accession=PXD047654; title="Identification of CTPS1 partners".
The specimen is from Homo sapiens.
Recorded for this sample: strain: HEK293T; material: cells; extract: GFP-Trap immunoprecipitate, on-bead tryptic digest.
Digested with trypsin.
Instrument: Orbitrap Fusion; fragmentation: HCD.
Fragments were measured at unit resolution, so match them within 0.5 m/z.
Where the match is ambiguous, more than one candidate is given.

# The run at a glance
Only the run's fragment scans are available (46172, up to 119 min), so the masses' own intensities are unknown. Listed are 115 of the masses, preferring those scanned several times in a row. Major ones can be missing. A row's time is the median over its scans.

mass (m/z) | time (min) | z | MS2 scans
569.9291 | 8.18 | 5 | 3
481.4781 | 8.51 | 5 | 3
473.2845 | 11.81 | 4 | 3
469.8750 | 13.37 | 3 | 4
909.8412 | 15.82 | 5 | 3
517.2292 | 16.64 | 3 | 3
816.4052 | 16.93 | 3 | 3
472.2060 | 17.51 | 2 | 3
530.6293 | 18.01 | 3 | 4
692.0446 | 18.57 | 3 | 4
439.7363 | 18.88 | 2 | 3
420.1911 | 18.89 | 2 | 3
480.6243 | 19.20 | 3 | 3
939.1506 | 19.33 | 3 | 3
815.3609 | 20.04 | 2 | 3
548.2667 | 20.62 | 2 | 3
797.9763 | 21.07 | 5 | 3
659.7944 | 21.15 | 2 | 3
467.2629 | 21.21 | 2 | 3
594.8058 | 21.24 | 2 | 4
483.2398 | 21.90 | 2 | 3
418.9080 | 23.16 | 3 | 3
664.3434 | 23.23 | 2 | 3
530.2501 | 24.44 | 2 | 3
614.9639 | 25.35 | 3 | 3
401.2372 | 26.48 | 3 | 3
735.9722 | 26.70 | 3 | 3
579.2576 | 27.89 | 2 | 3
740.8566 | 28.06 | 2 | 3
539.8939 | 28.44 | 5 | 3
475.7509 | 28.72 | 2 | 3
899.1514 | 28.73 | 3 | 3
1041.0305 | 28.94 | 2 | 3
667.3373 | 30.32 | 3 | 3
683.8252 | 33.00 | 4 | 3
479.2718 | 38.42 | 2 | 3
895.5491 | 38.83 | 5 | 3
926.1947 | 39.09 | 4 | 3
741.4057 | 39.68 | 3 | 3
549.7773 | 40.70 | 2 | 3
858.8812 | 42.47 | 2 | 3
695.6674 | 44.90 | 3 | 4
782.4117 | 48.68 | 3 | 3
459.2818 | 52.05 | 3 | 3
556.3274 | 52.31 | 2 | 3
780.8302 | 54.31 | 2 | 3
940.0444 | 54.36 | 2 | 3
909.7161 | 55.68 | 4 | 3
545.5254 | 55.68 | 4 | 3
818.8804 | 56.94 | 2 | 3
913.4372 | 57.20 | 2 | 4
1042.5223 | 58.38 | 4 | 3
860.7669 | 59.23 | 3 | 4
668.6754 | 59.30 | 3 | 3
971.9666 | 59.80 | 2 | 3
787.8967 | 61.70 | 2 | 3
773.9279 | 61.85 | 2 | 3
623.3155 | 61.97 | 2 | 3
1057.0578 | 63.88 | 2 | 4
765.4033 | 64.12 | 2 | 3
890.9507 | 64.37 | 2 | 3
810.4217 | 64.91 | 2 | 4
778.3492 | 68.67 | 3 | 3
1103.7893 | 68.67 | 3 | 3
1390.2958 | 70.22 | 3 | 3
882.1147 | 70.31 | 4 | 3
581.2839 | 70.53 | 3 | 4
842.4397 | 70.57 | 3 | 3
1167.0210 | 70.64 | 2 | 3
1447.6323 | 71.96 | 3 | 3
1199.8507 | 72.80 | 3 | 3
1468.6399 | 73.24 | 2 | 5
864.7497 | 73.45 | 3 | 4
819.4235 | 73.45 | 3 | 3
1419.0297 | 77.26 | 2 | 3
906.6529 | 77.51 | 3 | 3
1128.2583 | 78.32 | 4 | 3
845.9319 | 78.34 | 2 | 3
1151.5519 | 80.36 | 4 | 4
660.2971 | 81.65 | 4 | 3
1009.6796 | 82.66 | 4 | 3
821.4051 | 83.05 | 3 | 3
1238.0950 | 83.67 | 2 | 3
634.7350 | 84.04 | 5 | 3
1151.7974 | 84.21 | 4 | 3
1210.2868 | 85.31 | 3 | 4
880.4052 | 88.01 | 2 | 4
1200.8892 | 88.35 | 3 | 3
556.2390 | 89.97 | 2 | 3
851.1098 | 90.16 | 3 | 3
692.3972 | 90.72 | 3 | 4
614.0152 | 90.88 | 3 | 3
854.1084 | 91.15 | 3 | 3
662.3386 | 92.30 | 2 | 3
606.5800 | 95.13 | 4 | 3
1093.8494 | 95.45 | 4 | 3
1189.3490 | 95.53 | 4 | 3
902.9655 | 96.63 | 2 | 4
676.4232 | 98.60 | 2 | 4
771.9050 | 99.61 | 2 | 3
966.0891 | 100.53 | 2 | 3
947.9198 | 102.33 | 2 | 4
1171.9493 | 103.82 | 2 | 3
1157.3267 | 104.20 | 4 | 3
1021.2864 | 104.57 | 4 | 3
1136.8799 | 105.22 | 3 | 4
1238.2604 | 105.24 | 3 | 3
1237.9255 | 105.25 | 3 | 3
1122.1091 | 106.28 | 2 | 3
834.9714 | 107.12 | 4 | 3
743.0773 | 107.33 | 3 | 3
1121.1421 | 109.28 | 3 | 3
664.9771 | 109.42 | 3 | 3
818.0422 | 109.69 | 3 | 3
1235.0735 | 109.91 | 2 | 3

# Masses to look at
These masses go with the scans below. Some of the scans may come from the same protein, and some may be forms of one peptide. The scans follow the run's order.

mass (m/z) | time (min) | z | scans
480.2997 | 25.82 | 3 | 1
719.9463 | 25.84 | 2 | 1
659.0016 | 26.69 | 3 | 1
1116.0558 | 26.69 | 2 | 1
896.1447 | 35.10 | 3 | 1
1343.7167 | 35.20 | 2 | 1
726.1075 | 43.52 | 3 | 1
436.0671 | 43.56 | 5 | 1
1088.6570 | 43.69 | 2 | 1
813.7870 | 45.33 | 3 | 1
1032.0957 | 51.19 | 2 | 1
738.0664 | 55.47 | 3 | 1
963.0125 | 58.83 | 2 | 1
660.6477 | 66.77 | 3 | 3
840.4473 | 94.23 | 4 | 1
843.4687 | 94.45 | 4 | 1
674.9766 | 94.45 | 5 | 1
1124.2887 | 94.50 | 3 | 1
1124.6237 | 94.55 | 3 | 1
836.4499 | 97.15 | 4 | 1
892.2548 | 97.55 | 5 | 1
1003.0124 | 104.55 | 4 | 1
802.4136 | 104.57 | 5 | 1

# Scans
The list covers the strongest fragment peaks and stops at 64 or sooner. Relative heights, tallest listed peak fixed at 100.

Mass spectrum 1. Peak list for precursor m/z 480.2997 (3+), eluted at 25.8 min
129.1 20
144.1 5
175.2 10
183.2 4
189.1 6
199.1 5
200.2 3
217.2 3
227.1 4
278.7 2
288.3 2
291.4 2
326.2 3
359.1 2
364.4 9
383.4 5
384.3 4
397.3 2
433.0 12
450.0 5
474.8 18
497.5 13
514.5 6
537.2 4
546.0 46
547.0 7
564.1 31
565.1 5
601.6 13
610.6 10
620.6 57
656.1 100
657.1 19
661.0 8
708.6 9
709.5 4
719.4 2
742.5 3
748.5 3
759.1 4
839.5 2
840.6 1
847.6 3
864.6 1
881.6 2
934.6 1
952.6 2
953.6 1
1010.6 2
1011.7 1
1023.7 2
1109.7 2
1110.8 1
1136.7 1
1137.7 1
Annotated peaks: 175.2: y1, 183.2: b2-NH3, 288.3: y2, 359.1: y3, 450.0: y8²⁺, 514.5: y9²⁺, 564.1: y10²⁺, 620.6: y11²⁺, 656.1: y12²⁺, 742.5: y7, 839.5: b8, 840.6: b8 isotope, 1010.6: y9-NH3, 1011.7: y9-NH3 isotope, 1109.7: y10-NH3, 1110.8: y10-NH3 isotope
Sequence: KAIVERAAQLAIR (confidence 99%)
Source protein: Large ribosomal subunit protein eL32 (RPL32, P62910)

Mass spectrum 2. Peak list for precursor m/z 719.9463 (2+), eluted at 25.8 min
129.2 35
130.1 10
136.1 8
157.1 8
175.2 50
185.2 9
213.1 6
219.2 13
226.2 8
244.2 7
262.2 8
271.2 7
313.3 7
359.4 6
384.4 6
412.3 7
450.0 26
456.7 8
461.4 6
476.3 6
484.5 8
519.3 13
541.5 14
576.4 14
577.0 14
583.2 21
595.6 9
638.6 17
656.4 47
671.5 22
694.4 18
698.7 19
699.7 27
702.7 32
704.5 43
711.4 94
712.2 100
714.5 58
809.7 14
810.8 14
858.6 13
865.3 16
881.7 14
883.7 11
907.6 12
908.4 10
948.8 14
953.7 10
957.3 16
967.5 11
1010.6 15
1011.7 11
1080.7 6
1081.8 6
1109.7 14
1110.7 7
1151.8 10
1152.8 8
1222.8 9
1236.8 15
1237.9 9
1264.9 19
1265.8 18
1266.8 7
Same neutral mass as scan 1, in a different charge state and at about the same time. Shared peaks include that scan's y1, y3, y8²⁺ and y12²⁺.
Annotated peaks: 157.1: y1-H2O, 175.2: y1, 271.2: y2-NH3, 313.3: b3, 359.4: y3, 384.4: a4, 412.3: b4, 450.0: y8²⁺, 484.5: b9²⁺, 541.5: b5, 656.4: y12²⁺, 671.5: y6, 711.4: prec-H2O²⁺, 967.5: b9, 1010.6: y9-NH3, 1011.7: y9-NH3 isotope, 1080.7: b10, 1109.7: y10-NH3, 1110.7: y10-NH3 isotope, 1151.8: b11, 1152.8: b11 isotope, 1222.8: y11-NH3, 1236.8: a12, 1264.9: b12, 1265.8: b12 isotope
Sequence: KAIVERAAQLAIR (confidence 99%)
Source protein: Large ribosomal subunit protein eL32 (RPL32, P62910)

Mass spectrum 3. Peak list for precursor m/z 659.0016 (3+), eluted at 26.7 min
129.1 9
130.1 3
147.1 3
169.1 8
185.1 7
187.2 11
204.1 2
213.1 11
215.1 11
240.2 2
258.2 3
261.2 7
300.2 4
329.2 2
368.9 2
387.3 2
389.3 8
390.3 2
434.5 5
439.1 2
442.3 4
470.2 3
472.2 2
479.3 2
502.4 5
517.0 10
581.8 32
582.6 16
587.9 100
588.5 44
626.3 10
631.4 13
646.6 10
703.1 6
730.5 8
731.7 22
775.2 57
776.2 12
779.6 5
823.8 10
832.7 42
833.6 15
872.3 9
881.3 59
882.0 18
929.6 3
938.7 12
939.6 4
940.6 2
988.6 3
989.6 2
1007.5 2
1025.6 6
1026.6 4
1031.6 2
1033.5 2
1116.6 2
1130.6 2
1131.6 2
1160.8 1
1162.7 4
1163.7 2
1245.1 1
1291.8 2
Annotated peaks: 129.1: y1-H2O, 147.1: y1, 187.2: a2 or y2-NH3, 204.1: y2, 215.1: b2, 261.2: y3, 389.3: y4, 390.3: y4 isotope, 434.5: y8²⁺, 517.0: y15³⁺, 581.8: y11²⁺, 587.9: y17³⁺, 626.3: y18³⁺, 631.4: y6, 646.6: y12²⁺, 703.1: y13²⁺, 730.5: y7, 731.7: y14²⁺, 775.2: y15²⁺, 832.7: y16²⁺, 872.3: y17-H2O²⁺, 881.3: y17²⁺, 929.6: y18-H2O²⁺, 938.7: y18²⁺ or y9, 1025.6: y10, 1026.6: y10 isotope, 1162.7: y11, 1163.7: y11 isotope, 1291.8: y12
Sequence: VDPDSGLEHSAHVLEKGGK (confidence 99%)
Source protein: Poly [ADP-ribose] polymerase 1 (PARP1, P09874)

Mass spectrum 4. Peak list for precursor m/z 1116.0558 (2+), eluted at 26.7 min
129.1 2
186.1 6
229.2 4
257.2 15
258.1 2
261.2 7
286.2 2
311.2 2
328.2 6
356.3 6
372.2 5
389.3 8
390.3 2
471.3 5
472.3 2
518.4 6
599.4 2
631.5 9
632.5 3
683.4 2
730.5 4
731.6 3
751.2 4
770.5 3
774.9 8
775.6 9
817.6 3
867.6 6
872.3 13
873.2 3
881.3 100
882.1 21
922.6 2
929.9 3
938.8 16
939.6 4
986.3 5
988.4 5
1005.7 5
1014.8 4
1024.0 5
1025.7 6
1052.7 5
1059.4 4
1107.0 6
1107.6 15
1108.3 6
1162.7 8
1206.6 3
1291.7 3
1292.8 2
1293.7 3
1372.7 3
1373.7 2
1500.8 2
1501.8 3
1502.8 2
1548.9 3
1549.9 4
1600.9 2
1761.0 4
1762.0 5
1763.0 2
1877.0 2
Compared with scan 3, the neutral mass is about 256.11 Da heavier. Recurring here: that scan's y3, y4, y6, y7, y10, y11, y12 and y17²⁺. Moved by the same mass: that scan's b2 to 471.3 (b6 here).
Annotated peaks: 129.1: y1-H2O, 186.1: b3, 229.2: a4, 257.2: b4, 261.2: y3, 328.2: a5, 356.3: b5, 389.3: y4, 390.3: y4 isotope, 471.3: b6, 472.3: b6 isotope, 518.4: y5, 631.5: y6, 632.5: y6 isotope, 683.4: b8, 730.5: y7, 770.5: b9, 867.6: y8, 872.3: y17-H2O²⁺, 881.3: y17²⁺, 938.8: y18²⁺ or y9, 1025.7: y10, 1162.7: y11, 1206.6: b13, 1291.7: y12, 1292.8: y12 isotope, 1293.7: b14, 1501.8: b16, 1502.8: b16 isotope, 1548.9: y15, 1549.9: y15 isotope, 1600.9: b17, 1761.0: y17, 1762.0: y17 isotope
Sequence: GGAAVDPDSGLEHSAHVLEKGGK (confidence 99%)
Source protein: Poly [ADP-ribose] polymerase 1 (PARP1, P09874)

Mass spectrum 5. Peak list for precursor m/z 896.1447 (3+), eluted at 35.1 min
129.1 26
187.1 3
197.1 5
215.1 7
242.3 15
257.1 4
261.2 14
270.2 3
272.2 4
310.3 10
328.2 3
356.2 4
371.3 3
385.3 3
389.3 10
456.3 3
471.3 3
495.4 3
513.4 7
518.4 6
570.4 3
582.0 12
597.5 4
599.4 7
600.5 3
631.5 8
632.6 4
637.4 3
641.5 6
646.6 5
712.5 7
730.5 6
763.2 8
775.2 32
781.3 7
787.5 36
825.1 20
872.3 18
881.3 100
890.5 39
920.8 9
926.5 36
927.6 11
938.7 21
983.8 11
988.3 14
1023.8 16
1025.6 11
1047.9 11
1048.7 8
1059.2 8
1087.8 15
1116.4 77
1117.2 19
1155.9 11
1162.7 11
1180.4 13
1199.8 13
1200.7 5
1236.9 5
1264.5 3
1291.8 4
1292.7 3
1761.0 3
Relative to scan 4, this peptide measures about 455.32 Da heavier. The peaks in common include scan 4's y5, y6, y7, y10, y11, y12, y17 and y17²⁺. Shifted by that mass: that scan's b3 to 641.5 (b7 here), b6 to 926.5 (b10 here).
Annotated peaks: 129.1: y1-H2O, 197.1: b2-H2O, 215.1: b2, 261.2: y3, 310.3: b3-H2O, 328.2: b3, 371.3: y4-H2O, 389.3: y4, 456.3: b4, 495.4: b5-H2O, 513.4: b5, 518.4: y5, 570.4: b6, 582.0: y11²⁺ or y17-H2O³⁺, 631.5: y6, 632.6: y6 isotope, 641.5: b7, 646.6: y12²⁺, 730.5: y7, 763.2: b16²⁺, 775.2: y15²⁺, 787.5: y24³⁺, 825.1: y25³⁺, 872.3: y17-H2O²⁺, 881.3: y17²⁺, 890.5: prec-H2O³⁺, 920.8: y9-H2O, 926.5: b10, 927.6: b10 isotope, 938.7: y9 or y18²⁺, 988.3: y19²⁺, 1023.8: y20²⁺ or b11, 1025.6: y10, 1059.2: y21²⁺, 1087.8: y22²⁺, 1116.4: y23²⁺, 1162.7: y11, 1180.4: y24²⁺, 1236.9: y25²⁺, 1291.8: y12, 1292.7: y12 isotope, 1761.0: y17
Sequence: LTLKGGAAVDPDSGLEHSAHVLEKGGK (confidence 99%)
Source protein: Poly [ADP-ribose] polymerase 1 (PARP1, P09874)

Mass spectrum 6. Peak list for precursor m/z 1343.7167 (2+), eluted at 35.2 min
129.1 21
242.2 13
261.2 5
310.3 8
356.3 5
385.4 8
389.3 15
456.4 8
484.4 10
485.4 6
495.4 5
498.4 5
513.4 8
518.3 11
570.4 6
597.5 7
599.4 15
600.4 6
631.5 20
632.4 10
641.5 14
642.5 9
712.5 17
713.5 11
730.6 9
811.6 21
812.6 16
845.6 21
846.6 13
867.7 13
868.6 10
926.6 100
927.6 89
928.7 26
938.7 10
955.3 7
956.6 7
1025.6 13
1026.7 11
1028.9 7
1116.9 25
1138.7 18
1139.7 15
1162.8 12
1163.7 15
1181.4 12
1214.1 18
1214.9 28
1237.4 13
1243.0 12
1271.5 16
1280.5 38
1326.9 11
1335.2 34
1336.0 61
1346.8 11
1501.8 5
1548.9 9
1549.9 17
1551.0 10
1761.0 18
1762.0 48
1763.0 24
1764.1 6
Same neutral mass as scan 5, at another charge and at about the same time. Recurring here: scan 5's y3, y4, y5, y6, y7, y10, y11 and y17.
Annotated peaks: 129.1: y1-H2O, 261.2: y3, 310.3: b3-H2O, 389.3: y4, 456.4: b4, 495.4: b5-H2O, 513.4: b5, 518.3: y5, 570.4: b6, 631.5: y6, 632.4: y6 isotope, 641.5: b7, 712.5: b8, 730.6: y7, 811.6: b9, 867.7: y8, 926.6: b10, 938.7: y9 or y18²⁺, 1025.6: y10, 1028.9: b21²⁺, 1138.7: b12, 1139.7: b12 isotope, 1162.8: y11, 1548.9: y15, 1761.0: y17
Sequence: LTLKGGAAVDPDSGLEHSAHVLEKGGK (confidence 99%)
Source protein: Poly [ADP-ribose] polymerase 1 (PARP1, P09874)

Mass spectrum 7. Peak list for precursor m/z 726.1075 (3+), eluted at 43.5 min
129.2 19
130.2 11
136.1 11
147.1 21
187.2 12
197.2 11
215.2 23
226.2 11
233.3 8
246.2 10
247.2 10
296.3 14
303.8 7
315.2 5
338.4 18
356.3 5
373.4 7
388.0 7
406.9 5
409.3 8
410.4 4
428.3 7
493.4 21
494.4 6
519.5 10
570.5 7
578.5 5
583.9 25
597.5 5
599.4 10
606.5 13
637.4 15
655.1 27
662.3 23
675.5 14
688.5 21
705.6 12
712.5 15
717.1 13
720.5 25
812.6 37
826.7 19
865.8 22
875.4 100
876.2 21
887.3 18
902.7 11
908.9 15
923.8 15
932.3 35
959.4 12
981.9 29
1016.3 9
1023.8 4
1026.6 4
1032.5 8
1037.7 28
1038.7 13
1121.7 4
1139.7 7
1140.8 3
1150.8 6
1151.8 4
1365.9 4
Annotated peaks: 129.2: y1-H2O, 147.1: y1, 187.2: a2 or y3²⁺, 197.2: b2-H2O, 215.2: b2, 296.3: b3-H2O, 356.3: y3-NH3, 373.4: y3, 428.3: b4, 519.5: y9²⁺, 570.5: b11²⁺, 583.9: y16³⁺, 599.4: y5-NH3, 655.1: y18³⁺, 688.5: y19³⁺, 720.5: prec-H2O³⁺, 812.6: y7, 826.7: y15²⁺, 875.4: y16²⁺, 902.7: b17²⁺, 932.3: y17²⁺, 959.4: b18²⁺, 981.9: y18²⁺, 1026.6: b10, 1032.5: y19²⁺, 1037.7: y9, 1038.7: y9 isotope, 1121.7: b11-H2O, 1139.7: b11, 1140.8: b11 isotope, 1150.8: y10, 1151.8: y10 isotope, 1365.9: y12
Sequence: LTVNPGTKSKLPKPVQDLIK (confidence 99%)
Source protein: Poly [ADP-ribose] polymerase 1 (PARP1, P09874)

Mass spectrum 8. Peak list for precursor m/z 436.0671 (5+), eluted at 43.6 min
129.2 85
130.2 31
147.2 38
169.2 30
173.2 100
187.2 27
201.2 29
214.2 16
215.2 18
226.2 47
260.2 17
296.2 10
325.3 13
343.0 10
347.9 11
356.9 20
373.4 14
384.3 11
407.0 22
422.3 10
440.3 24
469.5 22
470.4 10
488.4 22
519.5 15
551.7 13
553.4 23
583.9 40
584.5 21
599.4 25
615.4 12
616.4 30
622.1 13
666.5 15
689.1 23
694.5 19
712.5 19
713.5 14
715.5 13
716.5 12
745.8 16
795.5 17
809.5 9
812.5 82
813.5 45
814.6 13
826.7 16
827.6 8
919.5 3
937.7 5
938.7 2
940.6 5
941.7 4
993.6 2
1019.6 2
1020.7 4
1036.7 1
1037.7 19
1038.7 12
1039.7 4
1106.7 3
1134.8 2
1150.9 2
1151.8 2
Same neutral mass as scan 7, in a different charge state and at about the same time. Shared peaks include that scan's y1, y3, y7, y9, y9²⁺, y10, y15²⁺ and y16³⁺.
Annotated peaks: 129.2: y1-H2O, 147.2: y1, 187.2: a2 or y3²⁺, 215.2: b2, 260.2: y2, 296.2: b3-H2O, 373.4: y3, 488.4: y4, 519.5: y9²⁺, 551.7: y15³⁺, 583.9: y16³⁺, 599.4: y5-NH3, 616.4: y5, 622.1: y17³⁺, 666.5: b7-NH3, 715.5: y6, 795.5: y7-NH3, 812.5: y7, 813.5: y7 isotope, 826.7: y15²⁺, 940.6: y8, 1019.6: y9-H2O, 1020.7: y9-NH3, 1037.7: y9, 1038.7: y9 isotope, 1150.9: y10, 1151.8: y10 isotope
Sequence: LTVNPGTKSKLPKPVQDLIK (confidence 99%)
Source protein: Poly [ADP-ribose] polymerase 1 (PARP1, P09874)

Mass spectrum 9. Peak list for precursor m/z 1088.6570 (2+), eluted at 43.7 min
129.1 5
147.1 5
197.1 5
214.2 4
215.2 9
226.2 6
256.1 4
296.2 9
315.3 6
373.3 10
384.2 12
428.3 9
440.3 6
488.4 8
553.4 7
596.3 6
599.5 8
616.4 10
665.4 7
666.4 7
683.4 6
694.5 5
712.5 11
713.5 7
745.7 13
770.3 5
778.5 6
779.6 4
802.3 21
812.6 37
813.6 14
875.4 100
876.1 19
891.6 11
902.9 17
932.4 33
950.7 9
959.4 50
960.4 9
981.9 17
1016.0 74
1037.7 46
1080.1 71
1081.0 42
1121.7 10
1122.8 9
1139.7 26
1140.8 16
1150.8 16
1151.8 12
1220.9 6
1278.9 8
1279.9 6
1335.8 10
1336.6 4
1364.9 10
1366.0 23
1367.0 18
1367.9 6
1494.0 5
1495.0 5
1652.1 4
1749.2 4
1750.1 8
The same neutral mass as scan 8, at another charge and at about the same time. Recurring here: that scan's b2, y1, y3, y4, y5, y7, y9 and y10.
Annotated peaks: 129.1: y1-H2O, 147.1: y1, 197.1: b2-H2O, 215.2: b2, 296.2: b3-H2O, 373.3: y3, 428.3: b4, 488.4: y4, 599.5: y5-NH3, 616.4: y5, 665.4: b7-H2O, 666.4: b7-NH3, 683.4: b7, 812.6: y7, 813.6: y7 isotope, 875.4: y16²⁺, 902.9: b17²⁺, 932.4: y17²⁺, 959.4: b18²⁺, 981.9: y18²⁺, 1016.0: b19²⁺, 1037.7: y9, 1080.1: prec-H2O²⁺, 1121.7: b11-H2O, 1139.7: b11, 1140.8: b11 isotope, 1150.8: y10, 1151.8: y10 isotope, 1278.9: y11, 1279.9: y11 isotope, 1364.9: b13, 1366.0: y12, 1367.0: y12 isotope, 1494.0: y13, 1495.0: y13 isotope, 1652.1: y15, 1749.2: y16
Sequence: LTVNPGTKSKLPKPVQDLIK (confidence 99%)
Source protein: Poly [ADP-ribose] polymerase 1 (PARP1, P09874)

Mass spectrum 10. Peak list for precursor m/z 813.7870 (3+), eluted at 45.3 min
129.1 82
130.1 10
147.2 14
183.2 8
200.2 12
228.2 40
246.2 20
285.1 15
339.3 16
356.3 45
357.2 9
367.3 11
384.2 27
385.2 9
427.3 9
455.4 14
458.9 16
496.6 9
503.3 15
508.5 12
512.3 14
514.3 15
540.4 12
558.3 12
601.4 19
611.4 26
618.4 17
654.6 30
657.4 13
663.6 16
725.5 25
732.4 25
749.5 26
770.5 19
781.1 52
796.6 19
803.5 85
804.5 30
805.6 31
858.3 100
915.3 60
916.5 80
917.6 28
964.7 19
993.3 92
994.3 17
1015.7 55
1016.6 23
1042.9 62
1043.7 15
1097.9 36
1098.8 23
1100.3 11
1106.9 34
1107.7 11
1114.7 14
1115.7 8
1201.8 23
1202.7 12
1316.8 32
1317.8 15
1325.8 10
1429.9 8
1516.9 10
Annotated peaks: 129.1: y1-H2O, 147.2: y1, 200.2: a2, 228.2: b2 or y2-H2O, 246.2: y2, 339.3: b3-NH3, 356.3: b3, 427.3: a4, 455.4: b4, 458.9: y8²⁺, 503.3: y4, 508.5: y9²⁺, 512.3: b5, 601.4: y11²⁺, 611.4: b6, 618.4: y5, 654.6: b13-H2O²⁺, 663.6: b13²⁺, 725.5: b7, 781.1: y22³⁺, 803.5: y7, 858.3: y16²⁺, 915.3: y17²⁺, 916.5: y8, 917.6: y8 isotope, 964.7: y18²⁺, 993.3: y19²⁺, 1015.7: y9, 1016.6: y9 isotope, 1042.9: y20²⁺, 1097.9: b21²⁺, 1106.9: y21²⁺, 1114.7: y10, 1115.7: y10 isotope, 1201.8: y11, 1202.7: y11 isotope, 1316.8: y12, 1317.8: y12 isotope, 1325.8: b13, 1429.9: y13, 1516.9: y14
Sequence: VKQVGVNPTSIDSVVIGKDQEVK (confidence 99%)
Source protein: Aprataxin (APTX, Q7Z2E3)

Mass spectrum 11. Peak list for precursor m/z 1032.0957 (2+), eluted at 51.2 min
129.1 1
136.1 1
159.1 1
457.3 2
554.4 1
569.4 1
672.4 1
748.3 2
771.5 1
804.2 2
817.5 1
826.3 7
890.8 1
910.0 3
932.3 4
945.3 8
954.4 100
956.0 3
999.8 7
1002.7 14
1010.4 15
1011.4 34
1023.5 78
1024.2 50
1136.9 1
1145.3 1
Annotated peaks: 457.3: y4, 554.4: y5-NH3, 569.4: b5, 672.4: y6, 748.3: y14²⁺, 771.5: y7, 826.3: y15²⁺, 945.3: b18²⁺
Sequence: AIVERAAQLAIRVTNPNAR (confidence 99%)
Source protein: Large ribosomal subunit protein eL32 (RPL32, P62910)

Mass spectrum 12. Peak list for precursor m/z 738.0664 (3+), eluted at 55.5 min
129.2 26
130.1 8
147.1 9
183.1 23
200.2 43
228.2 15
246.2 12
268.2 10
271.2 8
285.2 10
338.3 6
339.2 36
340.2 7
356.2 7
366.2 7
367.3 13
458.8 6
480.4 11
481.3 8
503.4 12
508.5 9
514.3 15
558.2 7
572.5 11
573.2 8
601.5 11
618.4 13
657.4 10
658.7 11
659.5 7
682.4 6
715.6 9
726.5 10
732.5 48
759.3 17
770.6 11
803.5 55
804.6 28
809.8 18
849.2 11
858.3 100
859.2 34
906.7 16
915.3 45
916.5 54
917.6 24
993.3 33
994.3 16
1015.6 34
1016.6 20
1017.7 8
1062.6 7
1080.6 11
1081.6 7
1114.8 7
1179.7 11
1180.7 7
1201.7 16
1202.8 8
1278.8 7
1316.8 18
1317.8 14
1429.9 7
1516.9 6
Relative to scan 10, the neutral mass is about 227.16 Da lighter. Shared peaks include that scan's y11, y11²⁺, y12, y13, y14, y16²⁺, y17²⁺ and y19²⁺. Shifted by that mass: scan 10's b4 to 228.2 (b2 here), b5 to 285.2 (b3 here).
Annotated peaks: 129.2: y1-H2O, 147.1: y1, 200.2: a2, 228.2: b2, 246.2: y2, 268.2: b3-NH3, 285.2: b3, 356.2: a4, 366.2: b4-H2O, 367.3: b4-NH3, 458.8: y8²⁺, 480.4: b5-H2O, 503.4: y4, 508.5: y9²⁺, 558.2: y10²⁺, 572.5: y16³⁺, 601.5: y11²⁺, 618.4: y5, 658.7: y12²⁺, 715.6: y13²⁺, 732.5: prec-H2O³⁺, 759.3: y14²⁺, 803.5: y7, 804.6: y7 isotope, 809.8: y15²⁺, 849.2: y16-H2O²⁺, 858.3: y16²⁺, 915.3: y17²⁺, 916.5: y8, 917.6: y8 isotope, 993.3: y19²⁺, 1015.6: y9, 1016.6: y9 isotope, 1080.6: b11-H2O, 1114.8: y10, 1179.7: b12-H2O, 1201.7: y11, 1202.8: y11 isotope, 1278.8: b13-H2O, 1316.8: y12, 1317.8: y12 isotope, 1429.9: y13, 1516.9: y14
Sequence: QVGVNPTSIDSVVIGKDQEVK (confidence 99%)
Source protein: Aprataxin (APTX, Q7Z2E3)

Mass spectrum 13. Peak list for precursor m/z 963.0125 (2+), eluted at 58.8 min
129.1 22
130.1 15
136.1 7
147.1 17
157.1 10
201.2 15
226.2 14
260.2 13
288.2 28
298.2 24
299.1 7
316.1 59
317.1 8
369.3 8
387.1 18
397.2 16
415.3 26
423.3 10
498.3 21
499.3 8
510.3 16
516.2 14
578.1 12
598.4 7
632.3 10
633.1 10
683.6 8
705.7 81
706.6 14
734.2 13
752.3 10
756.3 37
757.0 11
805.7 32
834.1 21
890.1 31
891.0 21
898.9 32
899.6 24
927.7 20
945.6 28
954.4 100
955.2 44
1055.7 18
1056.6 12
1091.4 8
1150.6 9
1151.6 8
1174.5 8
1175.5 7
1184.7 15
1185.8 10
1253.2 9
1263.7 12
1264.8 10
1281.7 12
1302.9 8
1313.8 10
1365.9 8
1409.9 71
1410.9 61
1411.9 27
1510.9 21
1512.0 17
Annotated peaks: 129.1: y1-H2O, 136.1: imm Y, 147.1: y1, 260.2: y2, 288.2: a2, 298.2: b2-H2O, 316.1: b2, 397.2: b3-H2O, 415.3: b3, 423.3: y3, 498.3: b4-H2O, 499.3: b4-H2O isotope, 510.3: y4, 516.2: b4, 705.7: y11²⁺, 756.3: y12²⁺, 805.7: y13²⁺, 890.1: b14²⁺, 898.9: y14²⁺, 954.4: prec-H2O²⁺, 1055.7: y8, 1056.6: y8 isotope, 1184.7: y9, 1185.8: y9 isotope, 1302.9: b10, 1409.9: y11, 1410.9: y11 isotope, 1510.9: y12, 1512.0: y12 isotope
Sequence: EWVTPKEFREISYLK (confidence 99%)
Source protein: Poly [ADP-ribose] polymerase 1 (PARP1, P09874)

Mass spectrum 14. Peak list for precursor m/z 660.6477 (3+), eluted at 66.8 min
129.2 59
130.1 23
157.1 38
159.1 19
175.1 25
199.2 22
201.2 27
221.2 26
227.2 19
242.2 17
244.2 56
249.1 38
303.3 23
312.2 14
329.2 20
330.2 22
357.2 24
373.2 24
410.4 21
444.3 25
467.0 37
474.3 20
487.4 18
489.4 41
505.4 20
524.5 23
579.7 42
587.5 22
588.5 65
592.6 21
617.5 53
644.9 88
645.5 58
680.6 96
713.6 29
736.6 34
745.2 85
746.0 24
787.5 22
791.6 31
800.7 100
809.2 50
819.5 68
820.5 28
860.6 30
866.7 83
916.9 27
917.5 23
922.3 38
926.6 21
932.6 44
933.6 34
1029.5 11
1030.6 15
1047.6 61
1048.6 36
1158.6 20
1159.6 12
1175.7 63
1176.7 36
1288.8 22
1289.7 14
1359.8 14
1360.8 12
Annotated peaks: 129.2: y1-H2O, 201.2: b2, 330.2: b3-H2O, 474.3: y4-H2O, 487.4: b9²⁺, 587.5: b11-H2O²⁺, 644.9: b12²⁺, 745.2: b14²⁺, 809.2: b15²⁺, 860.6: y8, 917.5: b17²⁺, 1288.8: b12, 1289.7: b12 isotope
Sequence: TVM[Oxidation]DEGPQVFAPLSEESK (confidence 90%)
Source protein: Centromere/kinetochore protein zw10 homolog (ZW10, O43264)

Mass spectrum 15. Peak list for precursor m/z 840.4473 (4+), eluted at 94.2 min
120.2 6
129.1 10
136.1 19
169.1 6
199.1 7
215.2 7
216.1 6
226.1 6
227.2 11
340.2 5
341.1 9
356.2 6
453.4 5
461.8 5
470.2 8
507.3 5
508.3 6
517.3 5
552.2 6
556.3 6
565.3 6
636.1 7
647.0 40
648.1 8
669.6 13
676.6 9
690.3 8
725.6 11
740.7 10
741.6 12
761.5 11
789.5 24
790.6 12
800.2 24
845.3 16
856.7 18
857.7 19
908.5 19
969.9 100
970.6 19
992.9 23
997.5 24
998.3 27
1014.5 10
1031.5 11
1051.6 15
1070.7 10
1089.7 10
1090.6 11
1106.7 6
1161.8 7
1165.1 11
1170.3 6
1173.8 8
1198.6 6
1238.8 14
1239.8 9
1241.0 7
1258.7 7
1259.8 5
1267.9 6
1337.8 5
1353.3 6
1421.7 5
Annotated peaks: 120.2: imm F, 129.1: y1-H2O, 136.1: imm Y, 169.1: b2-H2O, 647.0: y18³⁺, 669.6: y13²⁺, 676.6: b6, 761.5: a7, 789.5: b7, 790.6: b7 isotope, 800.2: y15²⁺, 856.7: y16²⁺, 857.7: y23³⁺, 969.9: y18²⁺, 997.5: b9-NH3, 1014.5: b9, 1051.6: y19²⁺ or y10-NH3, 1089.7: b19²⁺, 1106.7: y20-H2O²⁺, 1238.8: y12, 1239.8: y12 isotope, 1258.7: b11, 1259.8: b11 isotope, 1337.8: y13, 1421.7: b12
Sequence: VSDKVM[Oxidation]IPQDEYPEINFVGLLIGPRGNTLK (confidence 90%)
Source protein: Splicing factor 1 (SF1, Q15637)

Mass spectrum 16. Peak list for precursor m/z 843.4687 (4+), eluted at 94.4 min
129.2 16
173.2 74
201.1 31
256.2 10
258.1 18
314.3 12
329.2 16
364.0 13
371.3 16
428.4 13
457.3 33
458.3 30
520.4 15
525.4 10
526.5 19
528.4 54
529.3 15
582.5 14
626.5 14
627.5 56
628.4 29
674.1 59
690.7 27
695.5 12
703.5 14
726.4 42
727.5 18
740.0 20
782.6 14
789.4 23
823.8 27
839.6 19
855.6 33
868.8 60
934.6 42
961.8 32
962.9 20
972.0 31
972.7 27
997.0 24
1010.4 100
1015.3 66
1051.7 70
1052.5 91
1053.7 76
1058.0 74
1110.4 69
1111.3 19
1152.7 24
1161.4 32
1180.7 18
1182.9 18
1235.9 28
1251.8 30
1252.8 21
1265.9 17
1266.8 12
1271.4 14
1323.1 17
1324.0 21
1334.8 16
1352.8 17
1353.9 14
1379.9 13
Annotated peaks: 129.2: y1-H2O, 173.2: a2, 201.1: b2, 314.3: y6²⁺, 329.2: b3, 364.0: y7²⁺, 428.4: y8²⁺, 457.3: y4, 520.4: b9²⁺, 526.5: y10²⁺, 528.4: y5, 529.3: y5 isotope, 626.5: y12²⁺, 627.5: y6, 628.4: y6 isotope, 674.1: y19³⁺, 690.7: y13²⁺, 726.4: y7, 727.5: y7 isotope, 740.0: y14²⁺, 823.8: y23³⁺, 855.6: y8, 868.8: y17²⁺, 934.6: y26³⁺, 961.8: y18²⁺, 972.0: y27³⁺, 997.0: b18²⁺, 1010.4: y19²⁺, 1015.3: y28³⁺, 1051.7: y10, 1058.0: y29³⁺, 1110.4: y21²⁺, 1152.7: b10, 1180.7: y11, 1251.8: y12, 1252.8: y12 isotope, 1265.9: b11, 1266.8: b11 isotope, 1323.1: b24²⁺, 1334.8: b12-H2O, 1352.8: b12, 1353.9: b12 isotope, 1379.9: y13
Sequence: SLQELFLAHILSPWGAEVKAEPVEVVAPRGK (confidence 99%)
Source protein: Poly [ADP-ribose] polymerase 1 (PARP1, P09874)

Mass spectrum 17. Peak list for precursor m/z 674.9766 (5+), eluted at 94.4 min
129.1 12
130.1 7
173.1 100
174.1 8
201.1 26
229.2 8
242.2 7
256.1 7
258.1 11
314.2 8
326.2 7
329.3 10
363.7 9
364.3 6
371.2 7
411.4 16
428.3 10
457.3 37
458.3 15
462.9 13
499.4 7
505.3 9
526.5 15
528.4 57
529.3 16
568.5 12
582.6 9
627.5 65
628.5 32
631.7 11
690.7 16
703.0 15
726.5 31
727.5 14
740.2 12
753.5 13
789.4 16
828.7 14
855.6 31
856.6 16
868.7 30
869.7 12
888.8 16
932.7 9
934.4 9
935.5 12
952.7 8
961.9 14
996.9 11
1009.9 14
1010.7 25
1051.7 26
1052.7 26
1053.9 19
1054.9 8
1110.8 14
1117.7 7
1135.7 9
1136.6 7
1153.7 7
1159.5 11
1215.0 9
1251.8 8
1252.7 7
Same neutral mass as scan 16, in a different charge state and at about the same time. Recurring here: that scan's y8²⁺, y10²⁺, y12, y13²⁺, y14²⁺, y17²⁺, y18²⁺ and y26³⁺.
Annotated peaks: 129.1: y1-H2O, 173.1: a2, 201.1: b2, 229.2: y4²⁺, 314.2: y6²⁺, 329.3: b3, 428.3: y8²⁺, 457.3: y4, 526.5: y10²⁺, 528.4: y5, 529.3: y5 isotope, 627.5: y6, 628.5: y6 isotope, 690.7: y13²⁺, 703.0: y20³⁺, 726.5: y7, 727.5: y7 isotope, 740.2: y14²⁺, 855.6: y8, 856.6: y8 isotope, 868.7: y17²⁺, 934.4: y26³⁺, 952.7: y18-H2O²⁺, 961.9: y18²⁺, 996.9: b18²⁺, 1051.7: y10 or b19-H2O²⁺, 1135.7: b10-NH3, 1136.6: b10-NH3 isotope, 1251.8: y12, 1252.7: y12 isotope
Sequence: SLQELFLAHILSPWGAEVKAEPVEVVAPRGK (confidence 99%)
Source protein: Poly [ADP-ribose] polymerase 1 (PARP1, P09874)

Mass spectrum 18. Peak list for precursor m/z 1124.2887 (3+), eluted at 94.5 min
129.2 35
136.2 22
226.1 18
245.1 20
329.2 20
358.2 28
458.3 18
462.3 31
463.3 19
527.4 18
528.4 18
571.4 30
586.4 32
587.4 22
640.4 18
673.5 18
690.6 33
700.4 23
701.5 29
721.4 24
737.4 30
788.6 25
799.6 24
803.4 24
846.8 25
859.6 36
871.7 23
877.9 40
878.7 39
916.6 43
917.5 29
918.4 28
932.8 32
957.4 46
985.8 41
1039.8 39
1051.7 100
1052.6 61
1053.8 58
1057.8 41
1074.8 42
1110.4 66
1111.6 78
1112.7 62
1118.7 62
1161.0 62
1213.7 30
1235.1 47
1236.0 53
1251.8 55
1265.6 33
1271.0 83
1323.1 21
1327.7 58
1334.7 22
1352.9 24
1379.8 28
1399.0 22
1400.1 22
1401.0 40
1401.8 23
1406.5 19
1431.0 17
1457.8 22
Same neutral mass as scan 16, in a different charge state and at about the same time. The peaks in common include scan 16's b12, b24²⁺, y10, y12, y13, y13²⁺, y21²⁺ and y29³⁺.
Annotated peaks: 129.2: y1-H2O, 329.2: b3, 458.3: b4, 571.4: b5, 690.6: y13²⁺, 700.4: b6-H2O, 701.5: b6-NH3, 1039.8: b9, 1051.7: y10, 1052.6: y10 isotope, 1057.8: y29³⁺, 1110.4: y21²⁺, 1118.7: prec-H2O³⁺, 1161.0: b21²⁺, 1235.1: y23²⁺, 1251.8: y12, 1265.6: b11, 1271.0: y24²⁺, 1323.1: b24²⁺, 1327.7: y25²⁺, 1334.7: b12-H2O, 1352.9: b12, 1379.8: y13, 1401.0: y26²⁺, 1457.8: b27²⁺ or y27²⁺
Sequence: SLQELFLAHILSPWGAEVKAEPVEVVAPRGK (confidence 99%)
Source protein: Poly [ADP-ribose] polymerase 1 (PARP1, P09874)

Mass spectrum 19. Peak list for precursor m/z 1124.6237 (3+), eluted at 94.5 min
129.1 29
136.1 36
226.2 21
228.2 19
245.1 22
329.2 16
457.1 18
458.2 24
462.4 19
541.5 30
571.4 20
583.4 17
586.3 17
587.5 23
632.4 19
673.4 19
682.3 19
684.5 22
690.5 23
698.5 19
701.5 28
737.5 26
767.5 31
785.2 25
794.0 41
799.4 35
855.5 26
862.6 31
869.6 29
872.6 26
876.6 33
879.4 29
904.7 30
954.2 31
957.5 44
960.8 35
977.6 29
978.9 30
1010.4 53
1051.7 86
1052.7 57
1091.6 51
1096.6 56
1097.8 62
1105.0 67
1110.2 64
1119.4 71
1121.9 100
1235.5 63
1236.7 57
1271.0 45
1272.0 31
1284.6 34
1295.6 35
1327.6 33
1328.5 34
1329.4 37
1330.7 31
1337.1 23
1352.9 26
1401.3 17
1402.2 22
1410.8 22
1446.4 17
Annotated peaks: 129.1: y1-H2O, 329.2: b3, 457.1: y4, 458.2: b4, 571.4: b5, 690.5: y13²⁺ or a6, 855.5: y8, 1010.4: y19²⁺, 1051.7: y10, 1052.7: y10 isotope, 1110.2: y21²⁺, 1235.5: y23²⁺, 1271.0: y24²⁺, 1327.6: y25²⁺, 1352.9: b12
Sequence: SLQELFLAHILSPWGAEVKAEPVEVVAPRGK as its M+1 isotope (confidence 90%)
Source protein: Poly [ADP-ribose] polymerase 1 (PARP1, P09874)

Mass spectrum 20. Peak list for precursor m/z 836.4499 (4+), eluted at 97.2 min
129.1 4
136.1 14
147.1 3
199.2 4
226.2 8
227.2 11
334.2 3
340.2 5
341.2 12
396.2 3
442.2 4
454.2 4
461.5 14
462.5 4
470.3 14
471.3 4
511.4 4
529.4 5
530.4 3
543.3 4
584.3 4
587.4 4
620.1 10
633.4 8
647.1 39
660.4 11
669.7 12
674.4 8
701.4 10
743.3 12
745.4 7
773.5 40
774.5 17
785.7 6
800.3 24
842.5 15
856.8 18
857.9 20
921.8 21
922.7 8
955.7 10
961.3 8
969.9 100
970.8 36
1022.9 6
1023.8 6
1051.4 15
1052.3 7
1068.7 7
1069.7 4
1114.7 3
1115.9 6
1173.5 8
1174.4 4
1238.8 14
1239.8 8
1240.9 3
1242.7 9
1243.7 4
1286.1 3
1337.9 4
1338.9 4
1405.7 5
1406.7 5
Against scan 15, this peptide measures about 15.99 Da lighter. Shared peaks include scan 15's y12, y13, y13²⁺, y15²⁺, y16²⁺, y18²⁺, y18³⁺ and y23³⁺. Moved by the same mass: scan 15's b6 to 660.4, b7 to 773.5, b12 to 1405.7.
Annotated peaks: 129.1: y1-H2O, 136.1: imm Y, 147.1: y1, 511.4: b5-H2O, 529.4: b5, 620.1: y12²⁺, 647.1: y18³⁺, 660.4: b6, 669.7: y13²⁺, 701.4: y19³⁺, 773.5: b7, 774.5: b7 isotope, 800.3: y15²⁺, 842.5: y8, 856.8: y16²⁺, 857.9: y23³⁺, 955.7: y9, 969.9: y18²⁺, 1051.4: y19²⁺, 1068.7: y10, 1069.7: y10 isotope, 1115.9: y20²⁺, 1173.5: y21²⁺, 1238.8: y12, 1239.8: y12 isotope, 1337.9: y13, 1338.9: y13 isotope, 1405.7: b12, 1406.7: b12 isotope
Sequence: VSDKVMIPQDEYPEINFVGLLIGPRGNTLK (confidence 99%)
Source protein: Splicing factor 1 (SF1, Q15637)

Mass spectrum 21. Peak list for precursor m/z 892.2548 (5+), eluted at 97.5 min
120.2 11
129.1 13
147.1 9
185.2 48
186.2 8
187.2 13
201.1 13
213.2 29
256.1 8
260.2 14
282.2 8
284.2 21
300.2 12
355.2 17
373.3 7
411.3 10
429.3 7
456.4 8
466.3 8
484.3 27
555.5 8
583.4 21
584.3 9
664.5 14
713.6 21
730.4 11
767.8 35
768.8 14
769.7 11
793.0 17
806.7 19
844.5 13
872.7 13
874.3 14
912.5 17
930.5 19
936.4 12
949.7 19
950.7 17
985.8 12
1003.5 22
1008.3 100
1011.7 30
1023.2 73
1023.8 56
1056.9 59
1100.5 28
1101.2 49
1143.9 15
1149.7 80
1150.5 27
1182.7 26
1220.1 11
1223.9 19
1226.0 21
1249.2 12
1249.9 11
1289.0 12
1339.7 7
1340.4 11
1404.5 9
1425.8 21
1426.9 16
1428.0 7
Annotated peaks: 120.2: imm F, 129.1: y1-H2O, 147.1: y1, 185.2: a2, 187.2: y3²⁺, 213.2: b2, 260.2: y2, 282.2: b3-H2O, 300.2: b3, 373.3: y3, 411.3: b4-H2O, 429.3: b4, 583.4: b6, 584.3: b6 isotope, 664.5: y5, 713.6: y12²⁺, 912.5: b9, 949.7: y8, 1011.7: b10 or y17²⁺, 1023.2: y26³⁺, 1056.9: y27³⁺, 1100.5: y28³⁺, 1149.7: y29³⁺, 1182.7: y10-NH3 or y30³⁺, 1249.2: y32³⁺, 1425.8: y12, 1426.9: y12 isotope
Sequence: VISEPGEAEVFMTPEDFVRSITPNEKQPEHLGLDQYIIK as its M+1 isotope (confidence 90%)
Source protein: Calcium uptake protein 1, mitochondrial (MICU1, Q9BPX6)

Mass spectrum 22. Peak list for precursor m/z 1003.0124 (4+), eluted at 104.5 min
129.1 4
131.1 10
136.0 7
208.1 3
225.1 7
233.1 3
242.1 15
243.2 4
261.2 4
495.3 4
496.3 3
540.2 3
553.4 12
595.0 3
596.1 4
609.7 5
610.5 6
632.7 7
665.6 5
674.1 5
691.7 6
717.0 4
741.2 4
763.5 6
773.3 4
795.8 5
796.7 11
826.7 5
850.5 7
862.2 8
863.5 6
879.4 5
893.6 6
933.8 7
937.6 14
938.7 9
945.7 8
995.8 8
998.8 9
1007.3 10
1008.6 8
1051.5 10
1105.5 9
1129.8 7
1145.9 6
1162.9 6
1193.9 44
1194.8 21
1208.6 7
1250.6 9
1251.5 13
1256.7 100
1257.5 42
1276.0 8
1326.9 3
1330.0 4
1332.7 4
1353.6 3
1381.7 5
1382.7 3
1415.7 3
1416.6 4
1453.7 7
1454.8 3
Annotated peaks: no ion series assigned
Sequence: unknown

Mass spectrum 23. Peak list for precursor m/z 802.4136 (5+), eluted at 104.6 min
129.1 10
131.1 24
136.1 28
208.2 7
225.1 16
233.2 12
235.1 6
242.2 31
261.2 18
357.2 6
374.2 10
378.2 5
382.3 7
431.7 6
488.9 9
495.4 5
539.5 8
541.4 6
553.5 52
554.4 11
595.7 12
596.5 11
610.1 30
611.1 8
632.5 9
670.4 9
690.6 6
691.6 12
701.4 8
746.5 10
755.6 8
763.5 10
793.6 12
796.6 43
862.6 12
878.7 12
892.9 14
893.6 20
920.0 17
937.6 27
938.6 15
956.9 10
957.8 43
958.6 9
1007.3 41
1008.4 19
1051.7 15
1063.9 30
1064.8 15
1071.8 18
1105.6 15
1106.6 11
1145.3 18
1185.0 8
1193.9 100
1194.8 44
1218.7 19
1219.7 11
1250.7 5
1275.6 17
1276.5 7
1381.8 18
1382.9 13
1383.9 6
Annotated peaks: 129.1: y1-H2O, 136.1: imm Y, 225.1: b2-NH3, 242.2: b2, 378.2: b4-H2O, 541.4: y4, 670.4: y5, 690.6: y12²⁺, 796.6: y20³⁺, 937.6: y8, 938.6: y8 isotope, 957.8: y16²⁺, 1007.3: y17²⁺, 1051.7: y9, 1063.9: y18²⁺, 1145.3: y19²⁺, 1193.9: y20²⁺, 1275.6: y21²⁺
Sequence: LQPGQVLHMVNELYPYIVEFEEEAKNPGLETHRK (confidence 90%)
Source protein: Aprataxin (APTX, Q7Z2E3)

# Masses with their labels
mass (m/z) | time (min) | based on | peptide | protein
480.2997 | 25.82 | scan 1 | KAIVERAAQLAIR | RPL32
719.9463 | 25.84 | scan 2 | KAIVERAAQLAIR | RPL32
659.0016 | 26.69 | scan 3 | VDPDSGLEHSAHVLEKGGK | PARP1
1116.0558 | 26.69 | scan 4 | GGAAVDPDSGLEHSAHVLEKGGK | PARP1
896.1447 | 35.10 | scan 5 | LTLKGGAAVDPDSGLEHSAHVLEKGGK | PARP1
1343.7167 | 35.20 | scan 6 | LTLKGGAAVDPDSGLEHSAHVLEKGGK | PARP1
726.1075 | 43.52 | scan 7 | LTVNPGTKSKLPKPVQDLIK | PARP1
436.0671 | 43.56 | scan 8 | LTVNPGTKSKLPKPVQDLIK | PARP1
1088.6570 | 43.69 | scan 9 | LTVNPGTKSKLPKPVQDLIK | PARP1
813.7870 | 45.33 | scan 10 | VKQVGVNPTSIDSVVIGKDQEVK | APTX
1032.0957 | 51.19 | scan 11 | AIVERAAQLAIRVTNPNAR | RPL32
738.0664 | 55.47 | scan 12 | QVGVNPTSIDSVVIGKDQEVK | APTX
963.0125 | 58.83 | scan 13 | EWVTPKEFREISYLK | PARP1
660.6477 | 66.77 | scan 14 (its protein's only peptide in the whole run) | TVM[Oxidation]DEGPQVFAPLSEESK | ZW10 (rests on one peptide)
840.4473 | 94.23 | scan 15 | VSDKVM[Oxidation]IPQDEYPEINFVGLLIGPRGNTLK | SF1
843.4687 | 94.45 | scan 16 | SLQELFLAHILSPWGAEVKAEPVEVVAPRGK | PARP1
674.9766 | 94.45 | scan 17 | SLQELFLAHILSPWGAEVKAEPVEVVAPRGK | PARP1
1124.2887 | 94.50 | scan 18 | SLQELFLAHILSPWGAEVKAEPVEVVAPRGK | PARP1
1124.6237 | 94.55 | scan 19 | SLQELFLAHILSPWGAEVKAEPVEVVAPRGK as its M+1 isotope | PARP1
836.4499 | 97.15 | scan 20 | VSDKVMIPQDEYPEINFVGLLIGPRGNTLK | SF1
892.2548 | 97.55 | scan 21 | VISEPGEAEVFMTPEDFVRSITPNEKQPEHLGLDQYIIK as its M+1 isotope | MICU1
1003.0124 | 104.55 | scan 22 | unassigned | -
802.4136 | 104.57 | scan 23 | LQPGQVLHMVNELYPYIVEFEEEAKNPGLETHRK | APTX

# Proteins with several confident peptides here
- Scans 1, 2 and 11: 2 peptides of Large ribosomal subunit protein eL32 (RPL32, P62910). These scans cover residues 109-128 of its 135 residues.
- Scans 3, 4, 5, 6, 7, 8, 9, 13, 16, 17, 18 and 19: 6 peptides of Poly [ADP-ribose] polymerase 1 (PARP1, P09874). These scans cover residues 332-346, 468-498, 525-551 and 655-674 of its 1014 residues.
- Scans 10, 12 and 23: 3 peptides of Aprataxin (APTX, Q7Z2E3). These scans cover residues 72-128 of its 356 residues.